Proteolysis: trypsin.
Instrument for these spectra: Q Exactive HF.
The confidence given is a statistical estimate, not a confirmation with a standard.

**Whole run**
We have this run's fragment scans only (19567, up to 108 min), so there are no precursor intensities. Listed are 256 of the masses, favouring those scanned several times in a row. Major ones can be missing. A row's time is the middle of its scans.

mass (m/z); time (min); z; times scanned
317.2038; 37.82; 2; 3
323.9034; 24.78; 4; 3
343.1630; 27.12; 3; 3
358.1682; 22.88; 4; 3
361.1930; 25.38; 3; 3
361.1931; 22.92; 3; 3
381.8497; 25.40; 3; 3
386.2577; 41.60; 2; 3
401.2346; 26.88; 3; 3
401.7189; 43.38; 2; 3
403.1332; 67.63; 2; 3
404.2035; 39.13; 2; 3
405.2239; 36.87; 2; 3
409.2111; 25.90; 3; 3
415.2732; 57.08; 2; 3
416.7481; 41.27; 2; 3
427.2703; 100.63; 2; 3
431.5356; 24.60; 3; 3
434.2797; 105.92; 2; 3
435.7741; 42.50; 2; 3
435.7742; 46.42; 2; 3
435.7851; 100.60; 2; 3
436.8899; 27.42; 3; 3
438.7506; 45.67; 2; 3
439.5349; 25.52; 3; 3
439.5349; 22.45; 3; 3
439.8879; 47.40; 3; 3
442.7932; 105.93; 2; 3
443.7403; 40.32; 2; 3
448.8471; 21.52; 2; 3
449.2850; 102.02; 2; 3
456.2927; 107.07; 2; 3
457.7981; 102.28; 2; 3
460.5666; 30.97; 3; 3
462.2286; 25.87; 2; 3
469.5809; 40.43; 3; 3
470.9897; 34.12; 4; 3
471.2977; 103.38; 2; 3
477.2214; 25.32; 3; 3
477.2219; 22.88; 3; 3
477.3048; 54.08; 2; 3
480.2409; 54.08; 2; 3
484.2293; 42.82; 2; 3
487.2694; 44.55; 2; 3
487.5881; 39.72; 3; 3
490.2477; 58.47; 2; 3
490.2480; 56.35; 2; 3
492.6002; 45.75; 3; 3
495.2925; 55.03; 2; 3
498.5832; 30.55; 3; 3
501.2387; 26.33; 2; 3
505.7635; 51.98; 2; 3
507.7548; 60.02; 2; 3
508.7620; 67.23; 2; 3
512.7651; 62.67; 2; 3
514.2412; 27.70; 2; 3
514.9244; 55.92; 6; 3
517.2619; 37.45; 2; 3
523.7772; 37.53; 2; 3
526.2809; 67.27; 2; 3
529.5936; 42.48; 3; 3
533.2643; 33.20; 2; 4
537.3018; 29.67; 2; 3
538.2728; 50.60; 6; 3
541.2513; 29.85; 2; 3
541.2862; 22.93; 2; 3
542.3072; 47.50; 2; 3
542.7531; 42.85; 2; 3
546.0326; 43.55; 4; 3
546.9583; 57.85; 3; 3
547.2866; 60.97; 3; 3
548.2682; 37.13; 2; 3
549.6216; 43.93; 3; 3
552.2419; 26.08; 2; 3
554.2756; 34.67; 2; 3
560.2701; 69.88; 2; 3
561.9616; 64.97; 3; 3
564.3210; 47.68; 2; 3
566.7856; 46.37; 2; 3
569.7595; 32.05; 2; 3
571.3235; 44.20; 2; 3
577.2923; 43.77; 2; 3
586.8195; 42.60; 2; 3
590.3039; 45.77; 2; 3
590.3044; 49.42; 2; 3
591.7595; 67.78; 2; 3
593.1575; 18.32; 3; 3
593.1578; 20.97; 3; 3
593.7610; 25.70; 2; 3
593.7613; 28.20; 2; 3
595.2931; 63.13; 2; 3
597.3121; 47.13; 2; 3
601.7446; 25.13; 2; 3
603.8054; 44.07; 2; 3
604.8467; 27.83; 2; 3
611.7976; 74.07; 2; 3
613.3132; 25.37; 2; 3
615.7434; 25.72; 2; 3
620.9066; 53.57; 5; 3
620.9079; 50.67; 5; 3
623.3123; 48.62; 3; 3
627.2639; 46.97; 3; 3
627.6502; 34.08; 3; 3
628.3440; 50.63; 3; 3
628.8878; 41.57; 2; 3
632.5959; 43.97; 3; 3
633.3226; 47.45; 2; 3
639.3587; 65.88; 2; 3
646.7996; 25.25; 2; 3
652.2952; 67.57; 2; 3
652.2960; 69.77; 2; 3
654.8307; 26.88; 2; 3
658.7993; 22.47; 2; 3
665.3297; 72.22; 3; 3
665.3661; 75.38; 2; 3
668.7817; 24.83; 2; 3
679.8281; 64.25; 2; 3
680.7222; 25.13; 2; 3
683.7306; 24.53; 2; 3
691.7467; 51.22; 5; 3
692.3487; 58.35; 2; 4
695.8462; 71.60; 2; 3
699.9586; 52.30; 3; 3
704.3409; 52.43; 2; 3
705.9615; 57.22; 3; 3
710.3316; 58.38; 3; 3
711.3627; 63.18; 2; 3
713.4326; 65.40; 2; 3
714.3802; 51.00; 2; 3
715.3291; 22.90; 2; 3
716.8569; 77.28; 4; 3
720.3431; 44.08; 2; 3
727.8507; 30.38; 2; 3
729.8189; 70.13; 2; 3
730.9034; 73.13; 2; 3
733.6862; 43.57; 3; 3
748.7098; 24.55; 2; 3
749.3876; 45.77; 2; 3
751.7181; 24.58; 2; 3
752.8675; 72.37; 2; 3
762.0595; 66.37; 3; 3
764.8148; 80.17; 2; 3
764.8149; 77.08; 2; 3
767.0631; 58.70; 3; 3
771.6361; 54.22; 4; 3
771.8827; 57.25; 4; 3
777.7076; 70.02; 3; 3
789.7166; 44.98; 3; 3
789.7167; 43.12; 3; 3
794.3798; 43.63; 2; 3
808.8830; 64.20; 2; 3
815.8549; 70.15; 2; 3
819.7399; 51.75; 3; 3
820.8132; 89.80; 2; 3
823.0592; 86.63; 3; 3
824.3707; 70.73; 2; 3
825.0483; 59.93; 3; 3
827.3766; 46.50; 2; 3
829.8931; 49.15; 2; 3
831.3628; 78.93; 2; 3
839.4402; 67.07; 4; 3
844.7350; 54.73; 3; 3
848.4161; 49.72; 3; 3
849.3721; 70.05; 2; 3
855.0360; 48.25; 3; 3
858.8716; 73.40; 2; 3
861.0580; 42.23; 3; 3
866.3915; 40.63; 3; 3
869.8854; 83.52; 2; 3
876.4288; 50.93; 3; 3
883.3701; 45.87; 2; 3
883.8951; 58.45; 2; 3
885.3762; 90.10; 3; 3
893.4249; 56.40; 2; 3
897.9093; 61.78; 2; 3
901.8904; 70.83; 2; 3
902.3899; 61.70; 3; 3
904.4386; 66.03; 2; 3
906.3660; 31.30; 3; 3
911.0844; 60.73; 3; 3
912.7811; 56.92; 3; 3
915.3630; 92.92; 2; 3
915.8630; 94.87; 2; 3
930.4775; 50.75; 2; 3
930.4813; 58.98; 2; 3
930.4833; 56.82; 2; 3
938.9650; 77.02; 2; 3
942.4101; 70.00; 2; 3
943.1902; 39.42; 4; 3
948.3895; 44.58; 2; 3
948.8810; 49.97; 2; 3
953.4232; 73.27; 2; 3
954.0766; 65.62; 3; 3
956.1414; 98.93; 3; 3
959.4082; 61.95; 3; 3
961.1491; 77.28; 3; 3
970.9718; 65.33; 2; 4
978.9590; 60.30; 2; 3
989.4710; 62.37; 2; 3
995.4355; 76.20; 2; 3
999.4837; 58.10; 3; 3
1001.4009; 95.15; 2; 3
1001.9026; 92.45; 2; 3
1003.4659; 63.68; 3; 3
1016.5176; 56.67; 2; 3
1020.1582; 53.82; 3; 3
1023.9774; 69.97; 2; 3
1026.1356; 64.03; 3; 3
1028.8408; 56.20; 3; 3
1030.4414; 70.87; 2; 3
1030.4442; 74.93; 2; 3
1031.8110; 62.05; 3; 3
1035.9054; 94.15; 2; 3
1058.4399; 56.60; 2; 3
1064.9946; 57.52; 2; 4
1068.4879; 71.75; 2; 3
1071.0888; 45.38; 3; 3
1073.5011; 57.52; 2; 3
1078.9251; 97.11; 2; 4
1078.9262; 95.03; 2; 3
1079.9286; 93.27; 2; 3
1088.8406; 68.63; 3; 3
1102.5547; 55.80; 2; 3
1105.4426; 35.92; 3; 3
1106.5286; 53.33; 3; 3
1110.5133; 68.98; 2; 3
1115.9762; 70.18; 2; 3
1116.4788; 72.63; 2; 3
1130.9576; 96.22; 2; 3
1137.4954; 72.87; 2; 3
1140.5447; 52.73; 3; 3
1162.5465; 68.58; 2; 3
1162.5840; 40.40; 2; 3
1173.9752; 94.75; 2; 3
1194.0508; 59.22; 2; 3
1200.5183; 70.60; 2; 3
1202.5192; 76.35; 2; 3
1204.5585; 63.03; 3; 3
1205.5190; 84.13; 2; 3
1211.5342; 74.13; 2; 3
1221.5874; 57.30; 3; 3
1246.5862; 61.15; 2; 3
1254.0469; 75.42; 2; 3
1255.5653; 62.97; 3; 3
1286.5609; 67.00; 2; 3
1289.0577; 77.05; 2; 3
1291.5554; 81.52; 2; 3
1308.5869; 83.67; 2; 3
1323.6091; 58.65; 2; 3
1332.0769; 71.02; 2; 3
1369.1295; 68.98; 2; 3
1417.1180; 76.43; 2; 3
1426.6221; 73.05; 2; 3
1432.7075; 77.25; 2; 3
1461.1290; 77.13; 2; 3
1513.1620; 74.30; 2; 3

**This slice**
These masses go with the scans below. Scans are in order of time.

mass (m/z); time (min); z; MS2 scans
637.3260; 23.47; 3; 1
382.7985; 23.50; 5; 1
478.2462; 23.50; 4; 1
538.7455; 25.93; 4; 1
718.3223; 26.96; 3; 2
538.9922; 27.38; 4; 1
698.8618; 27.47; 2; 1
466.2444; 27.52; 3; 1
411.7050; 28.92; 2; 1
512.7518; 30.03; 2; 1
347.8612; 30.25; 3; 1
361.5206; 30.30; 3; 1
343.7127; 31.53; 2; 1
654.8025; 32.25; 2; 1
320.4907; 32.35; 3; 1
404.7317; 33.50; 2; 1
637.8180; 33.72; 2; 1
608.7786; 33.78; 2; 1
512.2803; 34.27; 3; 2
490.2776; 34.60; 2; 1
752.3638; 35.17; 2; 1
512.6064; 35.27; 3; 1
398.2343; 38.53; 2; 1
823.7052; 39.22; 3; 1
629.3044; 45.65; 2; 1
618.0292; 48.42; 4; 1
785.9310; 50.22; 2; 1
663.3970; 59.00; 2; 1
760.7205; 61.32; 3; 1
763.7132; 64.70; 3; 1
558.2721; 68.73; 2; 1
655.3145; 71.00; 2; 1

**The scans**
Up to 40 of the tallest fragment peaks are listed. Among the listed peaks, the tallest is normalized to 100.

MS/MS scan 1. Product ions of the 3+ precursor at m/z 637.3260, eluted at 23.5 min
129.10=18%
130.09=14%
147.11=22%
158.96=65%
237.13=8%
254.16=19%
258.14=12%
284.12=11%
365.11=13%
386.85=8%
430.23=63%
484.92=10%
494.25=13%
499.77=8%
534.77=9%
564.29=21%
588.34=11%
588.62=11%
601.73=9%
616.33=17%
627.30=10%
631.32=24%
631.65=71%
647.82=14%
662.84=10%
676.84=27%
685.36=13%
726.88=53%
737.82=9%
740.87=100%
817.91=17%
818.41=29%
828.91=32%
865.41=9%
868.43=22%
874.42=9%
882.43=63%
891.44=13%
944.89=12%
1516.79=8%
Match: PRPQHPEREPQQPGEK
Estimated probability: 0.99
Ion assignments:
* 147.11 = y1
* 430.23 = y4
* 534.77 = y9^2+
* 647.82 = y11^2+
* 828.91 = y14^2+
* 254.16 = b2
* 616.33 = b5
* 499.77 = b8^2+
* 564.29 = b9^2+
* 676.84 = b11^2+
* 740.87 = b12^2+
* 817.91 = b14^2+
* 882.43 = b15^2+
* 129.10 = y1-H2O
* 130.09 = y1-NH3
* 258.14 = y2-H2O
* 237.13 = b2-NH3
* 588.34 = a5
* 631.32 = parent-H2O^3+
* 631.65 = parent-NH3^3+
* 284.12 = internal PGE
* 818.41 = b14^2+ M+1

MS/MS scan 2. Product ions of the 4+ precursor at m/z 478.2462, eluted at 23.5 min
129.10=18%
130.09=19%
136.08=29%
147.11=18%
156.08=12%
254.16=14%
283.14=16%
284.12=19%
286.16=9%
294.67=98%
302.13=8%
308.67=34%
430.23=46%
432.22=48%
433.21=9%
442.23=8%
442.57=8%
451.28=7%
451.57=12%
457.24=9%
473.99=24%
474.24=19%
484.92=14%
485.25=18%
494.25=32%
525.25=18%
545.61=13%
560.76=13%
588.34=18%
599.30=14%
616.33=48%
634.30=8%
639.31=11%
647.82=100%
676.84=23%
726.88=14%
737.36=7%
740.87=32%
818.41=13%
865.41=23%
Same neutral mass as scan 1, at another charge and at about the same time. The peaks in common include that scan's b2, b5, b11^2+, b12^2+, y1, y4 and y11^2+.
Match: PRPQHPEREPQQPGEK
Estimated probability: 0.90
Ion assignments:
* 147.11 = y1
* 430.23 = y4
* 599.30 = y10^2+
* 647.82 = y11^2+
* 432.22 = y11^3+
* 254.16 = b2
* 616.33 = b5
* 308.67 = b5^2+
* 676.84 = b11^2+
* 451.57 = b11^3+
* 740.87 = b12^2+
* 494.25 = b12^3+
* 545.61 = b14^3+
* 129.10 = y1-H2O
* 130.09 = y1-NH3
* 639.31 = y11-NH3^2+
* 588.34 = a5
* 473.99 = parent-NH3^4+
* 284.12 = internal PGE
* 737.36 = internal PEREPQ
* 474.24 = parent-NH3^4+ M+1

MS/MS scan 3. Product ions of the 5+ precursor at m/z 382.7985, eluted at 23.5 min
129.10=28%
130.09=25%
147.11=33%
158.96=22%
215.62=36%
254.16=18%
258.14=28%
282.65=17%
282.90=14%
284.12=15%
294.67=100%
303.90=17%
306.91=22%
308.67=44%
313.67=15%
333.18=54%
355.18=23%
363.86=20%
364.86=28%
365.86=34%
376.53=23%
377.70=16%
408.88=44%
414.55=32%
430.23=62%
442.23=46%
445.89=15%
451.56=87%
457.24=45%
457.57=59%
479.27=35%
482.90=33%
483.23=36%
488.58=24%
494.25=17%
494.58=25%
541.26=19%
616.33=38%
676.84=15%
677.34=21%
The same neutral mass as scan 1, at another charge and at about the same time. Recurring here: scan 1's b2, b5, b11^2+, y1 and y4.
Match: PRPQHPEREPQQPGEK
Estimated probability: 0.99
Ion assignments:
* 147.11 = y1
* 333.18 = y3
* 430.23 = y4
* 215.62 = y4^2+
* 254.16 = b2
* 479.27 = b4
* 616.33 = b5
* 308.67 = b5^2+
* 376.53 = b9^3+
* 408.88 = b10^3+
* 676.84 = b11^2+
* 451.56 = b11^3+
* 494.25 = b12^3+
* 129.10 = y1-H2O
* 130.09 = y1-NH3
* 258.14 = y2-H2O
* 541.26 = y5-NH3
* 284.12 = internal PGE
* 494.58 = b12^3+ M+1
* 677.34 = b11^2+ M+1

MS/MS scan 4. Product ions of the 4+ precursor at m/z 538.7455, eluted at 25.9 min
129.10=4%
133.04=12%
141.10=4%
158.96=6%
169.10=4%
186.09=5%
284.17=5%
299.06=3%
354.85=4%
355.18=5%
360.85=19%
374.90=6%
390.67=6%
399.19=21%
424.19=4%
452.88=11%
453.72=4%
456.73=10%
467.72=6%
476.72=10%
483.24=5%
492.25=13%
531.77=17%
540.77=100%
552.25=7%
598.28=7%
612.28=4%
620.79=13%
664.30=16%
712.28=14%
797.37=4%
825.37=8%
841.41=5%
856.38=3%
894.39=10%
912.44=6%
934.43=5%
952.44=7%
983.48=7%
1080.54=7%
Match: ANTHQC[Carbamidomethyl]LSC[Carbamidomethyl]PAASRPGC[Carbamidomethyl]HK
Estimated probability: 0.99
Ion assignments:
* 284.17 = y2
* 598.28 = y5
* 841.41 = y7
* 912.44 = y8
* 456.73 = y8^2+
* 983.48 = y9
* 492.25 = y9^2+
* 1080.54 = y10
* 540.77 = y10^2+
* 360.85 = y10^3+
* 620.79 = y11^2+
* 664.30 = y12^2+
* 186.09 = b2
* 424.19 = b4
* 552.25 = b5
* 712.28 = b6
* 825.37 = b7
* 129.10 = y1-H2O
* 483.24 = y9-H2O^2+
* 531.77 = y10-H2O^2+
* 612.28 = y11-NH3^2+
* 856.38 = y15-NH3^2+
* 894.39 = b8-H2O
* 797.37 = a7
* 141.10 = internal PA-CO
* 169.10 = internal PA
* 133.04 = immonium C(cam)

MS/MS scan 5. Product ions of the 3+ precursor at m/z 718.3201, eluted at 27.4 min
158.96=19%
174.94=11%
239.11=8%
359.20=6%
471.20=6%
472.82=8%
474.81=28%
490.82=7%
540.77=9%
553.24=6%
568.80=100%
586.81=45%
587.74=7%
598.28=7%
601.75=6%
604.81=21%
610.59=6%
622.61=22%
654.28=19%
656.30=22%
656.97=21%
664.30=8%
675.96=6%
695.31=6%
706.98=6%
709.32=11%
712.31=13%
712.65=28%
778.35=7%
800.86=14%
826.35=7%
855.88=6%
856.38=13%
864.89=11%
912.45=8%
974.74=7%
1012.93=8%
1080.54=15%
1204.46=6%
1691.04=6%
Relative to scan 4, the neutral mass is about 0.99 Da heavier. Shared peaks include scan 4's y5, y8, y10, y10^2+ and y12^2+. Moved by the same mass: scan 4's b5 to 553.24, b7 to 826.35.
Match: AN[Deamidated]THQC[Carbamidomethyl]LSC[Carbamidomethyl]PAASRPGC[Carbamidomethyl]HK
Estimated probability: 0.85
Runners-up: none of these 0.15
Ion assignments:
* 598.28 = y5
* 912.45 = y8
* 1080.54 = y10
* 540.77 = y10^2+
* 664.30 = y12^2+
* 800.86 = y14^2+
* 864.89 = y15^2+
* 622.61 = y16^3+
* 656.30 = y17^3+
* 553.24 = b5
* 826.35 = b7
* 778.35 = b14^2+
* 855.88 = y15-H2O^2+
* 856.38 = y15-NH3^2+
* 712.31 = parent-H2O^3+
* 712.65 = parent-NH3^3+

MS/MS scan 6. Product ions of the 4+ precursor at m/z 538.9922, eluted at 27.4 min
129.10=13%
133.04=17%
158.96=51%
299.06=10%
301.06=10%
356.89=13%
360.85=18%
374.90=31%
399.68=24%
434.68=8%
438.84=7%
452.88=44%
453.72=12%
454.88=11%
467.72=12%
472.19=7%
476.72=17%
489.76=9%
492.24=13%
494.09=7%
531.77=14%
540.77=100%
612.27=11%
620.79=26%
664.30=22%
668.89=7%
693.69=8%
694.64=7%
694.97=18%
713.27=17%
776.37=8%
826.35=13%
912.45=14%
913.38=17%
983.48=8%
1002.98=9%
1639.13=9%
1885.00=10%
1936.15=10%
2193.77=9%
The same neutral mass as scan 5, in a different charge state and at about the same time. Shared peaks include that scan's b7, y8, y10^2+ and y12^2+.
Match: AN[Deamidated]THQC[Carbamidomethyl]LSC[Carbamidomethyl]PAASRPGC[Carbamidomethyl]HK
Estimated probability: 0.65
Runners-up: ANTHQ[Deamidated]C[Carbamidomethyl]LSC[Carbamidomethyl]PAASRPGC[Carbamidomethyl]HK 0.20; none of these 0.15
Ion assignments (first sequence):
* 912.45 = y8
* 983.48 = y9
* 492.24 = y9^2+
* 540.77 = y10^2+
* 360.85 = y10^3+
* 620.79 = y11^2+
* 664.30 = y12^2+
* 694.64 = y18^3+
* 713.27 = b6
* 826.35 = b7
* 913.38 = b8
* 129.10 = y1-H2O
* 531.77 = y10-H2O^2+
* 612.27 = y11-NH3^2+
* 133.04 = immonium C(cam)
* 694.97 = y18^3+ M+1

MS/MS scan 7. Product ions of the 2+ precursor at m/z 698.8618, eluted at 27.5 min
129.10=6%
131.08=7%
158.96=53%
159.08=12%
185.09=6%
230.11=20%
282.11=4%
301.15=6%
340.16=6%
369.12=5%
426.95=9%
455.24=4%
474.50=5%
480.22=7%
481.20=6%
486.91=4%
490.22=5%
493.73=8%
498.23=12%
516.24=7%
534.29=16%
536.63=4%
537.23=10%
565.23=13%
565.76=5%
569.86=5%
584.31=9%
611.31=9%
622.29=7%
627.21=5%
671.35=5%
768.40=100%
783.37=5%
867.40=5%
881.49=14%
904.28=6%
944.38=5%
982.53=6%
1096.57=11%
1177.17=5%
Match: SAAANTIPHSTGAAK
Estimated probability: 0.99
Ion assignments:
* 534.29 = y6
* 671.35 = y7
* 768.40 = y8
* 881.49 = y9
* 982.53 = y10
* 1096.57 = y11
* 584.31 = y12^2+
* 159.08 = b2
* 230.11 = b3
* 301.15 = b4
* 516.24 = b6
* 129.10 = y1-H2O
* 498.23 = b6-H2O
* 611.31 = b7-H2O
* 131.08 = a2
* 480.22 = internal PHSTG

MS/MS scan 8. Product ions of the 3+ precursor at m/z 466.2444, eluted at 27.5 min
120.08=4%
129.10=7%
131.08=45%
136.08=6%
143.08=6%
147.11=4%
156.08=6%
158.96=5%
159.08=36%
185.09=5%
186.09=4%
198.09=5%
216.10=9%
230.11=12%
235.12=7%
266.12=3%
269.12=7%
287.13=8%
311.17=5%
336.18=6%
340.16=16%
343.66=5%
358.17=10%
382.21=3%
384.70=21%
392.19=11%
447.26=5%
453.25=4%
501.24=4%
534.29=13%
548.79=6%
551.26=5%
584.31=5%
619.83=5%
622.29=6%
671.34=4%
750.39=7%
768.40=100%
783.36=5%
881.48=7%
The same neutral mass as scan 7, at another charge and at about the same time. Shared peaks include that scan's b2, b3, y6, y7, y8, y9 and y12^2+.
Match: SAAANTIPHSTGAAK
Estimated probability: 0.99
Ion assignments:
* 147.11 = y1
* 447.26 = y5
* 534.29 = y6
* 671.34 = y7
* 336.18 = y7^2+
* 768.40 = y8
* 384.70 = y8^2+
* 881.48 = y9
* 548.79 = y11^2+
* 584.31 = y12^2+
* 619.83 = y13^2+
* 159.08 = b2
* 230.11 = b3
* 129.10 = y1-H2O
* 750.39 = y8-H2O
* 131.08 = a2
* 143.08 = internal AA
* 186.09 = internal AN
* 198.09 = internal NT-H2O
* 216.10 = internal NT
* 235.12 = internal PH
* 269.12 = internal ANT-H2O
* 287.13 = internal ANT
* 358.17 = internal AANT
* 551.26 = internal PHSTGA

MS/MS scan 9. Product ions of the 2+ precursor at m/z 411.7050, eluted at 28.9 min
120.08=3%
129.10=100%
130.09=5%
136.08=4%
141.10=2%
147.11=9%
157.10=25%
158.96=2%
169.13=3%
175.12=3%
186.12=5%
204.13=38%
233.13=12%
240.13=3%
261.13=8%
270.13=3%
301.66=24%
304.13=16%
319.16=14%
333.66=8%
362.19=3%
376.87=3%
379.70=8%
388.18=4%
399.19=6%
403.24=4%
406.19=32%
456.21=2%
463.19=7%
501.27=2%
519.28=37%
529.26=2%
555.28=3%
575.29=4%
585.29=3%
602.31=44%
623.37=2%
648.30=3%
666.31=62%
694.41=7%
Match: GVM[Oxidation]LSDGK
Estimated probability: 0.99
Ion assignments:
* 147.11 = y1
* 204.13 = y2
* 319.16 = y3
* 406.19 = y4
* 519.28 = y5
* 666.31 = y6
* 333.66 = y6^2+
* 157.10 = b2
* 304.13 = b3
* 130.09 = y1-NH3
* 186.12 = y2-H2O
* 388.18 = y4-H2O
* 501.27 = y5-H2O
* 602.31 = y6-CH4SO
* 648.30 = y6-H2O
* 301.66 = y6-CH4SO^2+
* 240.13 = b3-CH4SO
* 555.28 = b6-CH4SO
* 129.10 = a2
* 379.70 = parent-CH4SO^2+
* 233.13 = internal M[Oxidation]L-CO
* 261.13 = internal M[Oxidation]L
* 463.19 = internal M[Oxidation]LSD

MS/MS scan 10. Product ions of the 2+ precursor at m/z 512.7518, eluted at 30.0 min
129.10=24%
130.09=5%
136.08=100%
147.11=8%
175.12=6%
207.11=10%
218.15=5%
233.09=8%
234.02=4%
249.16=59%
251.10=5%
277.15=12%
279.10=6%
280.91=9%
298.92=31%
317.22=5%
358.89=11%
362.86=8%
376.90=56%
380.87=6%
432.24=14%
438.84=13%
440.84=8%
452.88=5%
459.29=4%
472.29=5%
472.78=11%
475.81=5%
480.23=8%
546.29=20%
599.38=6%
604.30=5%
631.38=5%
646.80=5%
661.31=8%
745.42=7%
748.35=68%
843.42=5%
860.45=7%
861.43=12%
Match: YLSDNPTSK
Estimated probability: 0.99
Ion assignments:
* 147.11 = y1
* 432.24 = y4
* 546.29 = y5
* 661.31 = y6
* 748.35 = y7
* 861.43 = y8
* 277.15 = b2
* 129.10 = y1-H2O
* 130.09 = y1-NH3
* 843.42 = y8-H2O
* 249.16 = a2
* 136.08 = immonium Y

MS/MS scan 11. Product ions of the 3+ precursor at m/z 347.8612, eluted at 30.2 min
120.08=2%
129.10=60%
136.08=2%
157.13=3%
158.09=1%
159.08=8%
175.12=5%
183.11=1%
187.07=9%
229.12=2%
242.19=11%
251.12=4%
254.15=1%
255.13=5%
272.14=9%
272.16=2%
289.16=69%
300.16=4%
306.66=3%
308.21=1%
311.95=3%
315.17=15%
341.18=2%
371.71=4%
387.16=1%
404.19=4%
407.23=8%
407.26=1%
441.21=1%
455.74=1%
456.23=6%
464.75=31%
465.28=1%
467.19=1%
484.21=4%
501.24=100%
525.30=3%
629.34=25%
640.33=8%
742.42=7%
Match: LN[Deamidated]ALKPDNR
Estimated probability: 0.99
Ion assignments:
* 175.12 = y1
* 289.16 = y2
* 404.19 = y3
* 501.24 = y4
* 251.12 = y4^2+
* 629.34 = y5
* 315.17 = y5^2+
* 742.42 = y6
* 371.71 = y6^2+
* 407.23 = y7^2+
* 464.75 = y8^2+
* 229.12 = b2
* 300.16 = b3
* 158.09 = y1-NH3
* 272.14 = y2-NH3
* 387.16 = y3-NH3
* 484.21 = y4-NH3
* 306.66 = y5-NH3^2+
* 455.74 = y8-H2O^2+
* 456.23 = y8-NH3^2+
* 272.16 = a3
* 159.08 = internal N[Deamidated]A-CO
* 187.07 = internal N[Deamidated]A
* 242.19 = internal LK
* 341.18 = internal KPD

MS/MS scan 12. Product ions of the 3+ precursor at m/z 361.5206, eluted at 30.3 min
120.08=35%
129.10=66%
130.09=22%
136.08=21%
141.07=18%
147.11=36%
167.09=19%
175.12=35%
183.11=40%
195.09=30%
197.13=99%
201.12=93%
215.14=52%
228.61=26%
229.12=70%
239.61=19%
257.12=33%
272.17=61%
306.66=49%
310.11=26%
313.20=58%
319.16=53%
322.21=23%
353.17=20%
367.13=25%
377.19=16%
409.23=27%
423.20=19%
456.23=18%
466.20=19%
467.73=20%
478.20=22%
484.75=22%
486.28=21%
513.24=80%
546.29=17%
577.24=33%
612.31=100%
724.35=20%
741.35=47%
Match: ELVEVGHGDK
Estimated probability: 0.99
Ion assignments:
* 147.11 = y1
* 319.16 = y3
* 228.61 = y4^2+
* 513.24 = y5
* 257.12 = y5^2+
* 612.31 = y6
* 306.66 = y6^2+
* 741.35 = y7
* 129.10 = y1-H2O
* 130.09 = y1-NH3
* 215.14 = a2
* 310.11 = internal HGD
* 367.13 = internal GHGD
* 423.20 = internal EVGH

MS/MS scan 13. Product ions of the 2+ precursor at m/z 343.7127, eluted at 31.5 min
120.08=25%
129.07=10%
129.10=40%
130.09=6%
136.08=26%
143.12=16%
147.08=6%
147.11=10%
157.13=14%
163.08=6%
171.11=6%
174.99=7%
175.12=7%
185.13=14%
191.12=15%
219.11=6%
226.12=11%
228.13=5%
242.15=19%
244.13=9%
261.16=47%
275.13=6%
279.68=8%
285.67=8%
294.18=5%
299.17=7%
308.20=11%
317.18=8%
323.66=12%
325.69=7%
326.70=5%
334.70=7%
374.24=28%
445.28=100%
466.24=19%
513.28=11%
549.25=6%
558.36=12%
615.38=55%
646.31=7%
Match: AGIALNK
Estimated probability: 0.99
Ion assignments:
* 147.11 = y1
* 261.16 = y2
* 374.24 = y3
* 445.28 = y4
* 558.36 = y5
* 279.68 = y5^2+
* 615.38 = y6
* 129.07 = b2
* 242.15 = b3
* 129.10 = y1-H2O
* 130.09 = y1-NH3
* 244.13 = y2-NH3
* 143.12 = internal GI-CO
* 157.13 = internal IA-CO
* 171.11 = internal GI
* 185.13 = internal IA
* 228.13 = internal LN
* 299.17 = internal ALN

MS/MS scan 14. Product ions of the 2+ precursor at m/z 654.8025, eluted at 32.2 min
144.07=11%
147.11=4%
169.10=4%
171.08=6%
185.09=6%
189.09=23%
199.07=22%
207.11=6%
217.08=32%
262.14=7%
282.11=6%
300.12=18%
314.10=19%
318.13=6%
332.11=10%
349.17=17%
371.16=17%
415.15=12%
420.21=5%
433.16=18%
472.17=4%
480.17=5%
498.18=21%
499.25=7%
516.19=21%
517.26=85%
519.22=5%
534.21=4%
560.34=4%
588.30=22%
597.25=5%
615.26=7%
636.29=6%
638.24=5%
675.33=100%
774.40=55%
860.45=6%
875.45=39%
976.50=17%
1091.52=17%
Match: DTDTTVSAPASDK isolated at M+1
Estimated probability: 0.99
Ion assignments:
* 147.11 = y1
* 262.14 = y2
* 349.17 = y3
* 420.21 = y4
* 517.26 = y5
* 588.30 = y6
* 675.33 = y7
* 774.40 = y8
* 875.45 = y9
* 976.50 = y10
* 1091.52 = y11
* 217.08 = b2
* 332.11 = b3
* 433.16 = b4
* 534.21 = b5
* 499.25 = y5-H2O
* 199.07 = b2-H2O
* 314.10 = b3-H2O
* 415.15 = b4-H2O
* 516.19 = b5-H2O
* 615.26 = b6-H2O
* 189.09 = a2
* 169.10 = internal AP
* 300.12 = internal TDT-H2O
* 318.13 = internal TDT
* 371.16 = internal PASD

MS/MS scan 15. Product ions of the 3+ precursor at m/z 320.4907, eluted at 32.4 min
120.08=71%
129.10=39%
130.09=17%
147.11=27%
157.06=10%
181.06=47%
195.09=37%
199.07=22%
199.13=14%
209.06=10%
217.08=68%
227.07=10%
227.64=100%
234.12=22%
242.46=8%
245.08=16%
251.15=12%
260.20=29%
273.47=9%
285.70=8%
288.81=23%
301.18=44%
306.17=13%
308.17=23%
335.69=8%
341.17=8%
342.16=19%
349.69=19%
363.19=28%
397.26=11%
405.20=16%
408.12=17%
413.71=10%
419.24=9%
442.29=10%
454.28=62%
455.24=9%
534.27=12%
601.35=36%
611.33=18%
Match: DENFGHLK
Estimated probability: 0.99
Ion assignments:
* 147.11 = y1
* 260.20 = y2
* 397.26 = y3
* 199.13 = y3^2+
* 454.28 = y4
* 227.64 = y4^2+
* 601.35 = y5
* 301.18 = y5^2+
* 245.08 = b2
* 129.10 = y1-H2O
* 130.09 = y1-NH3
* 349.69 = y6-NH3^2+
* 413.71 = y7-H2O^2+
* 227.07 = b2-H2O
* 217.08 = a2
* 195.09 = internal GH
* 251.15 = internal HL
* 308.17 = internal GHL
* 342.16 = internal FGH
* 455.24 = internal FGHL
* 120.08 = immonium F

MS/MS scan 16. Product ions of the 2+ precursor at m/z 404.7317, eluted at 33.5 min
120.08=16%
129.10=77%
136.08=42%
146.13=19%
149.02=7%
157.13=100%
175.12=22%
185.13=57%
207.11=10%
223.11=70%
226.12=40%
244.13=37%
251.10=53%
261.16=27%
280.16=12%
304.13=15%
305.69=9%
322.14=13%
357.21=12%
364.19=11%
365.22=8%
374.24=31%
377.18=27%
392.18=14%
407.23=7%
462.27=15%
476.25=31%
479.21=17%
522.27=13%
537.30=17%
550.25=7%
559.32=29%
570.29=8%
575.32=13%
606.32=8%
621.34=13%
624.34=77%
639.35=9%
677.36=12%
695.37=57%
Match: IASYQVK
Estimated probability: 0.85
Runners-up: IASNYIK 0.10
Ion assignments (first sequence):
* 374.24 = y3
* 537.30 = y4
* 624.34 = y5
* 695.37 = y6
* 185.13 = b2
* 129.10 = y1-H2O
* 357.21 = y3-NH3
* 606.32 = y5-H2O
* 677.36 = y6-H2O
* 157.13 = a2
* 304.13 = internal ASY-H2O
* 322.14 = internal ASY
* 136.08 = immonium Y

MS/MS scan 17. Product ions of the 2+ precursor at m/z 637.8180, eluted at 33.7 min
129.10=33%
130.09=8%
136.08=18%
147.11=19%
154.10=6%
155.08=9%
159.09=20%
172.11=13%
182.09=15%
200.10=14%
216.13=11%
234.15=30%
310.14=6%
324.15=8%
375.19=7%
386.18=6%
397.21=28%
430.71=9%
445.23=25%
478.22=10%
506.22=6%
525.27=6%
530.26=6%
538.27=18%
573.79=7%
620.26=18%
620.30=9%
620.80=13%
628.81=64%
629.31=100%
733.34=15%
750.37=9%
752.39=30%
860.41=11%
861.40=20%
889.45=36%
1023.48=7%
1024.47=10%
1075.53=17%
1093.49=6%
Match: QAWHNLQYSK
Estimated probability: 0.99
Ion assignments:
* 147.11 = y1
* 234.15 = y2
* 397.21 = y3
* 525.27 = y4
* 752.39 = y6
* 889.45 = y7
* 445.23 = y7^2+
* 1075.53 = y8
* 538.27 = y8^2+
* 573.79 = y9^2+
* 200.10 = b2
* 386.18 = b3
* 750.37 = b6
* 129.10 = y1-H2O
* 130.09 = y1-NH3
* 216.13 = y2-H2O
* 182.09 = b2-H2O
* 506.22 = b4-NH3
* 620.26 = b5-NH3
* 310.14 = b5-H2O^2+
* 733.34 = b6-NH3
* 860.41 = b7-H2O
* 861.40 = b7-NH3
* 430.71 = b7-H2O^2+
* 1023.48 = b8-H2O
* 1024.47 = b8-NH3
* 172.11 = a2
* 628.81 = parent-H2O^2+
* 629.31 = parent-NH3^2+
* 324.15 = internal WH
* 136.08 = immonium Y
* 159.09 = immonium W

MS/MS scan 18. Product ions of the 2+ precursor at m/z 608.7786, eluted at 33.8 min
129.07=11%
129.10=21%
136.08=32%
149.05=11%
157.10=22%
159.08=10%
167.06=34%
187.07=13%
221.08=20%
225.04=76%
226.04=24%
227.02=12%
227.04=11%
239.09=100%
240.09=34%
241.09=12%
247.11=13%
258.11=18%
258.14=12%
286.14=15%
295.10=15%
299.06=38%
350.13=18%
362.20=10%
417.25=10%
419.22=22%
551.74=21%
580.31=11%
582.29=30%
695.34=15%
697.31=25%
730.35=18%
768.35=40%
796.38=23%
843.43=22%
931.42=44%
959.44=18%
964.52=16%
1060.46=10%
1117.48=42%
Match: VGEYADYGSQK
Estimated probability: 0.99
Ion assignments:
* 362.20 = y3
* 419.22 = y4
* 582.29 = y5
* 697.31 = y6
* 768.35 = y7
* 931.42 = y8
* 1060.46 = y9
* 1117.48 = y10
* 157.10 = b2
* 286.14 = b3
* 129.10 = a2
* 258.14 = a3
* 350.13 = internal GEY
* 136.08 = immonium Y

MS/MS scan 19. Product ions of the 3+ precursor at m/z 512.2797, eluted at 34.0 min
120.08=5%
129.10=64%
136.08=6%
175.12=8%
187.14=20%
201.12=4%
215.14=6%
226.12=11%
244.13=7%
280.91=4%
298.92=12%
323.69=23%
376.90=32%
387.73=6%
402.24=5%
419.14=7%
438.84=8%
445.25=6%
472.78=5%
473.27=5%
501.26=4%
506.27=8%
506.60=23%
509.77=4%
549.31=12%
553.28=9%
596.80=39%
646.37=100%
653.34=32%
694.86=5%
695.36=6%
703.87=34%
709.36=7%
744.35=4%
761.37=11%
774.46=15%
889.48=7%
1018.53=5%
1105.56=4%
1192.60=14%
Match: KTISSEDKPFNLR
Estimated probability: 0.99
Ion assignments:
* 175.12 = y1
* 402.24 = y3
* 549.31 = y4
* 646.37 = y5
* 323.69 = y5^2+
* 774.46 = y6
* 387.73 = y6^2+
* 445.25 = y7^2+
* 1018.53 = y8
* 509.77 = y8^2+
* 1105.56 = y9
* 553.28 = y9^2+
* 1192.60 = y10
* 596.80 = y10^2+
* 653.34 = y11^2+
* 703.87 = y12^2+
* 761.37 = b7
* 694.86 = y12-H2O^2+
* 506.27 = parent-H2O^3+
* 506.60 = parent-NH3^3+
* 187.14 = internal TI-CO
* 201.12 = internal IS
* 215.14 = internal TI
* 244.13 = internal DK
* 419.14 = internal SSED
* 120.08 = immonium F
* 695.36 = y12-H2O^2+ M+1

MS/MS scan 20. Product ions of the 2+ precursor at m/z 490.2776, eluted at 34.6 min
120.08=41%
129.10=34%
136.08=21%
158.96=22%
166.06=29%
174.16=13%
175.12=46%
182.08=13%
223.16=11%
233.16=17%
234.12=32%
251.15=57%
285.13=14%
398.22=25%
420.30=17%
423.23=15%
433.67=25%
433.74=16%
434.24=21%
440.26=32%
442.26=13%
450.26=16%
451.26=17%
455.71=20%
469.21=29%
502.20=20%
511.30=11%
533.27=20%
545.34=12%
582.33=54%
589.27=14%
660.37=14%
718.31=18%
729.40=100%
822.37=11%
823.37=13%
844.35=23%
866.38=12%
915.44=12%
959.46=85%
Match: IHFAAPPAR
Estimated probability: 0.99
Ion assignments:
* 175.12 = y1
* 440.26 = y4
* 511.30 = y5
* 582.33 = y6
* 729.40 = y7
* 433.74 = y8^2+
* 251.15 = b2
* 398.22 = b3
* 423.23 = y4-NH3
* 223.16 = a2
* 285.13 = internal HF
* 120.08 = immonium F

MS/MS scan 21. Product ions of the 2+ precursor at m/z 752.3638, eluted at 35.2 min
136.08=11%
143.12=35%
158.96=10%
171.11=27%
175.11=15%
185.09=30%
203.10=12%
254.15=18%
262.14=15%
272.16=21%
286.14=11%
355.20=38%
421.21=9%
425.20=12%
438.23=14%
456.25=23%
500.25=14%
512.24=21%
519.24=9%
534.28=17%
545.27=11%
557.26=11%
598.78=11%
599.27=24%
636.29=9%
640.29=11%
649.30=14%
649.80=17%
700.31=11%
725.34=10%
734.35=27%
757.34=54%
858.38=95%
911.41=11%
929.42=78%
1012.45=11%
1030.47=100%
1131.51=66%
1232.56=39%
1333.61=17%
Match: GLTTTTATGTSSYDK
Estimated probability: 0.99
Ion assignments:
* 262.14 = y2
* 425.20 = y3
* 512.24 = y4
* 599.27 = y5
* 700.31 = y6
* 757.34 = y7
* 858.38 = y8
* 929.42 = y9
* 1030.47 = y10
* 1131.51 = y11
* 1232.56 = y12
* 1333.61 = y13
* 171.11 = b2
* 272.16 = b3
* 911.41 = y9-H2O
* 1012.45 = y10-H2O
* 557.26 = y11-H2O^2+
* 254.15 = b3-H2O
* 355.20 = b4-H2O
* 456.25 = b5-H2O
* 143.12 = a2
* 175.11 = internal TT-CO
* 185.09 = internal TT-H2O
* 203.10 = internal TT
* 136.08 = immonium Y

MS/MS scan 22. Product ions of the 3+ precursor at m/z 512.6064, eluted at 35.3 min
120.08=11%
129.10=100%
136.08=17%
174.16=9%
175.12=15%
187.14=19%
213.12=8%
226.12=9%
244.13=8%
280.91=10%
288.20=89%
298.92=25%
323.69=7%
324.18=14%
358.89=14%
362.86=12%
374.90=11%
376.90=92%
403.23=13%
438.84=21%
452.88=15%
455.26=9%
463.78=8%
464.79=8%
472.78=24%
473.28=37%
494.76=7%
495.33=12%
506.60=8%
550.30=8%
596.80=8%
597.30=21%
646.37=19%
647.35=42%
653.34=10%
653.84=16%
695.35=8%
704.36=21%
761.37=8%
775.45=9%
Relative to scan 19, the neutral mass is about 0.98 Da heavier. Shared peaks include scan 19's b7 and y1. Moved by the same mass, divided by the ion's charge: scan 19's y3 to 403.23, y4 to 550.30, y5 to 647.35, y5^2+ to 324.18, y6 to 775.45.
Match: KTISSEDKPFN[Deamidated]LR
Estimated probability: 0.99
Ion assignments:
* 175.12 = y1
* 288.20 = y2
* 403.23 = y3
* 550.30 = y4
* 647.35 = y5
* 324.18 = y5^2+
* 775.45 = y6
* 597.30 = y10^2+
* 653.84 = y11^2+
* 704.36 = y12^2+
* 761.37 = b7
* 695.35 = y12-H2O^2+
* 213.12 = b2-NH3
* 506.60 = parent-H2O^3+
* 120.08 = immonium F

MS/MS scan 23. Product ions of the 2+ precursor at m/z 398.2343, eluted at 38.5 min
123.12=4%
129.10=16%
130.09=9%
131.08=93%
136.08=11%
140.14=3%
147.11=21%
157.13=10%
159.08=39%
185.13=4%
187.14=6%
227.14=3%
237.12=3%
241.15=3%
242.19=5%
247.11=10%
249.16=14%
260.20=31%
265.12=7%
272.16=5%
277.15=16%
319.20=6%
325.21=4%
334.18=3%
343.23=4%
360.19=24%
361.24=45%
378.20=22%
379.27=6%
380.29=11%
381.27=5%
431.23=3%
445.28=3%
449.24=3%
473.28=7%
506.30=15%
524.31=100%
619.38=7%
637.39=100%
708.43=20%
Match: SAIYTLK
Estimated probability: 0.99
Ion assignments:
* 147.11 = y1
* 260.20 = y2
* 361.24 = y3
* 524.31 = y4
* 637.39 = y5
* 319.20 = y5^2+
* 708.43 = y6
* 159.08 = b2
* 272.16 = b3
* 129.10 = y1-H2O
* 130.09 = y1-NH3
* 242.19 = y2-H2O
* 343.23 = y3-H2O
* 506.30 = y4-H2O
* 619.38 = y5-H2O
* 131.08 = a2
* 157.13 = internal AI-CO
* 185.13 = internal AI
* 237.12 = internal YT-CO
* 247.11 = internal YT-H2O
* 249.16 = internal IY-CO
* 265.12 = internal YT
* 277.15 = internal IY
* 360.19 = internal IYT-H2O
* 378.20 = internal IYT
* 449.24 = internal AIYT
* 136.08 = immonium Y

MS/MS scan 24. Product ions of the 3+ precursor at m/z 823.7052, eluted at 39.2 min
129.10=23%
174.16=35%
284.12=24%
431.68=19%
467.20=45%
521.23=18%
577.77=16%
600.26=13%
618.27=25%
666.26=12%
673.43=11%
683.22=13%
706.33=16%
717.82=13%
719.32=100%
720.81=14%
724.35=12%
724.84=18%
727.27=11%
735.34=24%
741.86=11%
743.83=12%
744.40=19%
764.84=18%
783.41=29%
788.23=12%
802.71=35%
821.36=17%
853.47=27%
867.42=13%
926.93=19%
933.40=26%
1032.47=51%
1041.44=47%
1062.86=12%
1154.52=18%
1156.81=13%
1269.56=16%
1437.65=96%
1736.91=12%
Match: TSDAKDPM[Oxidation]AVPADLGYDENC[Carbamidomethyl]KR
Estimated probability: 0.90
Ion assignments:
* 706.33 = y5
* 821.36 = y6
* 1041.44 = y8
* 521.23 = y8^2+
* 1154.52 = y9
* 577.77 = y9^2+
* 1269.56 = y10
* 1437.65 = y12
* 719.32 = y12^2+
* 618.27 = b6
* 431.68 = b8^2+
* 933.40 = b9
* 467.20 = b9^2+
* 1032.47 = b10
* 600.26 = b6-H2O
* 284.12 = internal PAD

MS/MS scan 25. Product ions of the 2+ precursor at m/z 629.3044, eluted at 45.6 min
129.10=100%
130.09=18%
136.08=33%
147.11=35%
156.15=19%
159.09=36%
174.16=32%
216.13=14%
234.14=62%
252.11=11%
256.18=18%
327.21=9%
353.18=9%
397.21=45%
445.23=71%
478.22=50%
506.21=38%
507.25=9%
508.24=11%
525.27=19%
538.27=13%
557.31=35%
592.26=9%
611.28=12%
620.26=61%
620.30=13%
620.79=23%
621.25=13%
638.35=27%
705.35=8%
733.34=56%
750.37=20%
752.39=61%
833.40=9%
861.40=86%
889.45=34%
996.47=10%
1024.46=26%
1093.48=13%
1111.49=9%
Compared with scan 17, this peptide measures about 17.03 Da lighter. Recurring here: scan 17's y1, y2, y3, y4, y6, y7, y7^2+ and y8^2+. Moved by the same mass: that scan's b6 to 733.34.
Match: [Gln->pyro-Glu]-QAWHNLQYSK
Estimated probability: 0.99
Ion assignments:
* 147.11 = y1
* 234.14 = y2
* 397.21 = y3
* 525.27 = y4
* 638.35 = y5
* 752.39 = y6
* 889.45 = y7
* 445.23 = y7^2+
* 538.27 = y8^2+
* 506.21 = b4
* 620.26 = b5
* 733.34 = b6
* 861.40 = b7
* 1024.46 = b8
* 1111.49 = b9
* 129.10 = y1-H2O
* 130.09 = y1-NH3
* 216.13 = y2-H2O
* 507.25 = y4-H2O
* 508.24 = y4-NH3
* 1093.48 = b9-H2O
* 478.22 = a4
* 592.26 = a5
* 705.35 = a6
* 833.40 = a7
* 996.47 = a8
* 620.30 = parent-H2O^2+
* 620.79 = parent-NH3^2+
* 252.11 = internal HN
* 136.08 = immonium Y
* 159.09 = immonium W

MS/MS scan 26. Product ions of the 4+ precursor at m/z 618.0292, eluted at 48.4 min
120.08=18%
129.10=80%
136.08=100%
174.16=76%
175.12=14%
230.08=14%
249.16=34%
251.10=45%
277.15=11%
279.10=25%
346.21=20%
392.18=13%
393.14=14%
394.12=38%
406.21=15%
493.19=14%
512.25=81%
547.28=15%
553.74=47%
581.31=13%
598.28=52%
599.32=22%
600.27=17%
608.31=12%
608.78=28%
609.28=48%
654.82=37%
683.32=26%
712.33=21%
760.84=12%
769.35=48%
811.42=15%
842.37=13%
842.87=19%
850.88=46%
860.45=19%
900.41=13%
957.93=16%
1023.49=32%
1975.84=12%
Match: IYDYDVYNDLGDPDKGENHAR
Estimated probability: 0.99
Ion assignments:
* 175.12 = y1
* 683.32 = y6
* 811.42 = y7
* 406.21 = y7^2+
* 1023.49 = y9
* 512.25 = y9^2+
* 598.28 = y11^2+
* 654.82 = y12^2+
* 712.33 = y13^2+
* 850.88 = y15^2+
* 900.41 = y16^2+
* 957.93 = y17^2+
* 277.15 = b2
* 392.18 = b3
* 609.28 = y5-NH3
* 760.84 = y14-NH3^2+
* 842.37 = y15-NH3^2+
* 249.16 = a2
* 230.08 = internal ND
* 251.10 = internal YD-CO
* 279.10 = internal YD
* 393.14 = internal YND
* 394.12 = internal DYD
* 493.19 = internal DYDV
* 136.08 = immonium Y
* 842.87 = y15-NH3^2+ M+1

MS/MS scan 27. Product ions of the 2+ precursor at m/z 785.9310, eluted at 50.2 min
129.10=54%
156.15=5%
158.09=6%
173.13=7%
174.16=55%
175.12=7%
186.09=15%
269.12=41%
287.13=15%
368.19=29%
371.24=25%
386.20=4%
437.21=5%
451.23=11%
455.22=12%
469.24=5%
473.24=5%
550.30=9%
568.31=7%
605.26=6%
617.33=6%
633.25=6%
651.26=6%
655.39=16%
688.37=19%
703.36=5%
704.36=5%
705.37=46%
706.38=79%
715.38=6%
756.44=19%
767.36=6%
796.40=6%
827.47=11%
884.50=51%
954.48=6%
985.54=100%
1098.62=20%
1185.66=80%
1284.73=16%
Match: NATVSITGATGNIPVR
Estimated probability: 0.99
Ion assignments:
* 175.12 = y1
* 371.24 = y3
* 655.39 = y6
* 756.44 = y7
* 827.47 = y8
* 884.50 = y9
* 985.54 = y10
* 1098.62 = y11
* 1185.66 = y12
* 1284.73 = y13
* 186.09 = b2
* 287.13 = b3
* 386.20 = b4
* 473.24 = b5
* 269.12 = b3-H2O
* 368.19 = b4-H2O
* 455.22 = b5-H2O
* 568.31 = b6-H2O
* 158.09 = a2

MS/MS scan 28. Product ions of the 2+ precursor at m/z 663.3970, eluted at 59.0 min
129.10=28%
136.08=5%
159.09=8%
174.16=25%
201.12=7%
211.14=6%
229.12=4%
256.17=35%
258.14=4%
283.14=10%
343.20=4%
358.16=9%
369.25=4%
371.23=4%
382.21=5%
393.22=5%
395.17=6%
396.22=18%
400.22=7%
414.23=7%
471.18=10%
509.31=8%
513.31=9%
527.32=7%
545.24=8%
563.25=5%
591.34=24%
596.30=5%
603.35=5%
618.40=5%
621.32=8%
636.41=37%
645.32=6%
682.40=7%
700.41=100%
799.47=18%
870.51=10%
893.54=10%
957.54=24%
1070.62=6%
Match: AAIISAVPPLM[Oxidation]VK
Estimated probability: 0.99
Ion assignments:
* 393.22 = y3
* 603.35 = y5
* 700.41 = y6
* 799.47 = y7
* 870.51 = y8
* 957.54 = y9
* 1070.62 = y10
* 256.17 = b3
* 369.25 = b4
* 527.32 = b6
* 129.10 = y1-H2O
* 636.41 = y6-CH4SO
* 893.54 = y9-CH4SO
* 509.31 = b6-H2O
* 201.12 = internal IS
* 211.14 = internal PL
* 258.14 = internal SAV
* 371.23 = internal ISAV

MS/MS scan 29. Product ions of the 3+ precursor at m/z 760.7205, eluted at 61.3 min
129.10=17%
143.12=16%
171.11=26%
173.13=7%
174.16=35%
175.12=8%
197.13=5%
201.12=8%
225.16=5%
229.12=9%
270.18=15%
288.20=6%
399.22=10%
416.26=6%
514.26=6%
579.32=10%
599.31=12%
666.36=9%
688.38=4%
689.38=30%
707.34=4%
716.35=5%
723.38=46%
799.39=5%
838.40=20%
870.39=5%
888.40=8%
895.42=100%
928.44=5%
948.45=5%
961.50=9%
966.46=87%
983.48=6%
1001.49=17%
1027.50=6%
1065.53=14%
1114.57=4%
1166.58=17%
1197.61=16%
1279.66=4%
Match: AVVEGGSSGSGLLTVAGDGSYQLR
Estimated probability: 0.99
Ion assignments:
* 175.12 = y1
* 288.20 = y2
* 416.26 = y3
* 579.32 = y4
* 666.36 = y5
* 723.38 = y6
* 838.40 = y7
* 895.42 = y8
* 966.46 = y9
* 1065.53 = y10
* 1166.58 = y11
* 1279.66 = y12
* 171.11 = b2
* 270.18 = b3
* 399.22 = b4
* 888.40 = b11
* 1001.49 = b12
* 1114.57 = b13
* 948.45 = y9-H2O
* 870.39 = b11-H2O
* 983.48 = b12-H2O
* 1197.61 = b14-H2O
* 143.12 = a2
* 173.13 = internal TV-CO
* 201.12 = internal TV
* 229.12 = internal VE

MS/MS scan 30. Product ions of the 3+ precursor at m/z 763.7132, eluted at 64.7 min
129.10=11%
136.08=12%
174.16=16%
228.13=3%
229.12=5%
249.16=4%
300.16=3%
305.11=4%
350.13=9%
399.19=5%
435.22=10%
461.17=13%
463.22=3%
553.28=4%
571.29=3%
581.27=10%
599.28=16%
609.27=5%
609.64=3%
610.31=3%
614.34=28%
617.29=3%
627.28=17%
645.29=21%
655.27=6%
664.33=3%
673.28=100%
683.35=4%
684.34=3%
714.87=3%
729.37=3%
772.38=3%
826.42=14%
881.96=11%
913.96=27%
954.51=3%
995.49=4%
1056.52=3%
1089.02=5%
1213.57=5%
Match: IN[Deamidated]AYPSVDLVM[Oxidation]DKPN[Deamidated]GPVWR
Estimated probability: 0.90
Ion assignments:
* 614.34 = y5
* 729.37 = y6
* 826.42 = y7
* 954.51 = y8
* 714.87 = y12^2+
* 772.38 = y13^2+
* 913.96 = y16^2+
* 995.49 = y17^2+
* 229.12 = b2
* 300.16 = b3
* 463.22 = b4
* 881.96 = y16-CH4SO^2+
* 1056.52 = b10-NH3
* 435.22 = a4
* 350.13 = internal N[Deamidated]AY
* 399.19 = internal PSVD
* 136.08 = immonium Y

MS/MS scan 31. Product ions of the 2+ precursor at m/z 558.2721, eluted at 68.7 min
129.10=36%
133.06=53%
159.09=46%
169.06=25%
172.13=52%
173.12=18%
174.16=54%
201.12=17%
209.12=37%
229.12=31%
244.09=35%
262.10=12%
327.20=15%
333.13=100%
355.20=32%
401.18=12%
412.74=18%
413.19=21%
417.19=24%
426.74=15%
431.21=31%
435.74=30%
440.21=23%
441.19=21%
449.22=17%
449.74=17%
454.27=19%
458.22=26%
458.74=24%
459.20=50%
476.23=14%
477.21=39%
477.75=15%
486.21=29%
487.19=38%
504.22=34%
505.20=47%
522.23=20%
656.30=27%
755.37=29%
Match: VDWPSAVVEGG
Estimated probability: 0.99
Ion assignments:
* 133.06 = y2
* 262.10 = y3
* 401.18 = b3
* 656.30 = b6
* 755.37 = b7
* 244.09 = y3-H2O
* 159.09 = immonium W

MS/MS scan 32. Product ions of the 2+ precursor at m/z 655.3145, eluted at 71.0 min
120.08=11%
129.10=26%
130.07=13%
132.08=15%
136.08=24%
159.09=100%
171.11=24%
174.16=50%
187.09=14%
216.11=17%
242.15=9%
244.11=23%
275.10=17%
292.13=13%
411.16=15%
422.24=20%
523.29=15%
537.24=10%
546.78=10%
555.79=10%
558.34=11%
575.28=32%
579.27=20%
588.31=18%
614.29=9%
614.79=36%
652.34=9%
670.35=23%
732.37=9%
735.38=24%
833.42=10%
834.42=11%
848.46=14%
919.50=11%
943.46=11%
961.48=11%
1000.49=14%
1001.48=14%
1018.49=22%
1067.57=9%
Match: TPPAGVFYQGWS
Estimated probability: 0.90
Ion assignments:
* 292.13 = y2
* 523.29 = b6
* 670.35 = b7
* 833.42 = b8
* 961.48 = b9
* 1018.49 = b10
* 652.34 = b7-H2O
* 943.46 = b9-H2O
* 1000.49 = b10-H2O
* 1001.48 = b10-NH3
* 171.11 = a2
* 216.11 = internal GW-CO
* 244.11 = internal GW
* 422.24 = internal PPAGV
* 120.08 = immonium F
* 136.08 = immonium Y
* 159.09 = immonium W

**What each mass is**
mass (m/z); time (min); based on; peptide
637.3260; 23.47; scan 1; PRPQHPEREPQQPGEK
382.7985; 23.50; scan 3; PRPQHPEREPQQPGEK
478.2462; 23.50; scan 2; PRPQHPEREPQQPGEK
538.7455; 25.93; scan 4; ANTHQC[Carbamidomethyl]LSC[Carbamidomethyl]PAASRPGC[Carbamidomethyl]HK
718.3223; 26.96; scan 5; AN[Deamidated]THQC[Carbamidomethyl]LSC[Carbamidomethyl]PAASRPGC[Carbamidomethyl]HK
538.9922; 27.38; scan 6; AN[Deamidated]THQC[Carbamidomethyl]LSC[Carbamidomethyl]PAASRPGC[Carbamidomethyl]HK (site uncertain)
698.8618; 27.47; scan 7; SAAANTIPHSTGAAK
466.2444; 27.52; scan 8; SAAANTIPHSTGAAK
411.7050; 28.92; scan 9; GVM[Oxidation]LSDGK
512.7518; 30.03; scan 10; YLSDNPTSK
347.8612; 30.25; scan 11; LN[Deamidated]ALKPDNR
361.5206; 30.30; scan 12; ELVEVGHGDK
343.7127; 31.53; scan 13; AGIALNK
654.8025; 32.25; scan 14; DTDTTVSAPASDK isolated at M+1
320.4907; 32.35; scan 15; DENFGHLK
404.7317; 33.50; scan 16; IASYQVK
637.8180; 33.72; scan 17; QAWHNLQYSK
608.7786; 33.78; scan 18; VGEYADYGSQK
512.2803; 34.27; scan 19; KTISSEDKPFNLR
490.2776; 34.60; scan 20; IHFAAPPAR
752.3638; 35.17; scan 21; GLTTTTATGTSSYDK
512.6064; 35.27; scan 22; KTISSEDKPFN[Deamidated]LR
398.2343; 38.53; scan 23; SAIYTLK
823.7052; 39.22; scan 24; TSDAKDPM[Oxidation]AVPADLGYDENC[Carbamidomethyl]KR
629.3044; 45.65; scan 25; [Gln->pyro-Glu]-QAWHNLQYSK
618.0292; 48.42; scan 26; IYDYDVYNDLGDPDKGENHAR
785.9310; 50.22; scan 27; NATVSITGATGNIPVR
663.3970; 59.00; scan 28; AAIISAVPPLM[Oxidation]VK
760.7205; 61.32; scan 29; AVVEGGSSGSGLLTVAGDGSYQLR
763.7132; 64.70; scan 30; IN[Deamidated]AYPSVDLVM[Oxidation]DKPN[Deamidated]GPVWR
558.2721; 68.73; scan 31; VDWPSAVVEGG
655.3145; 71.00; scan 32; TPPAGVFYQGWS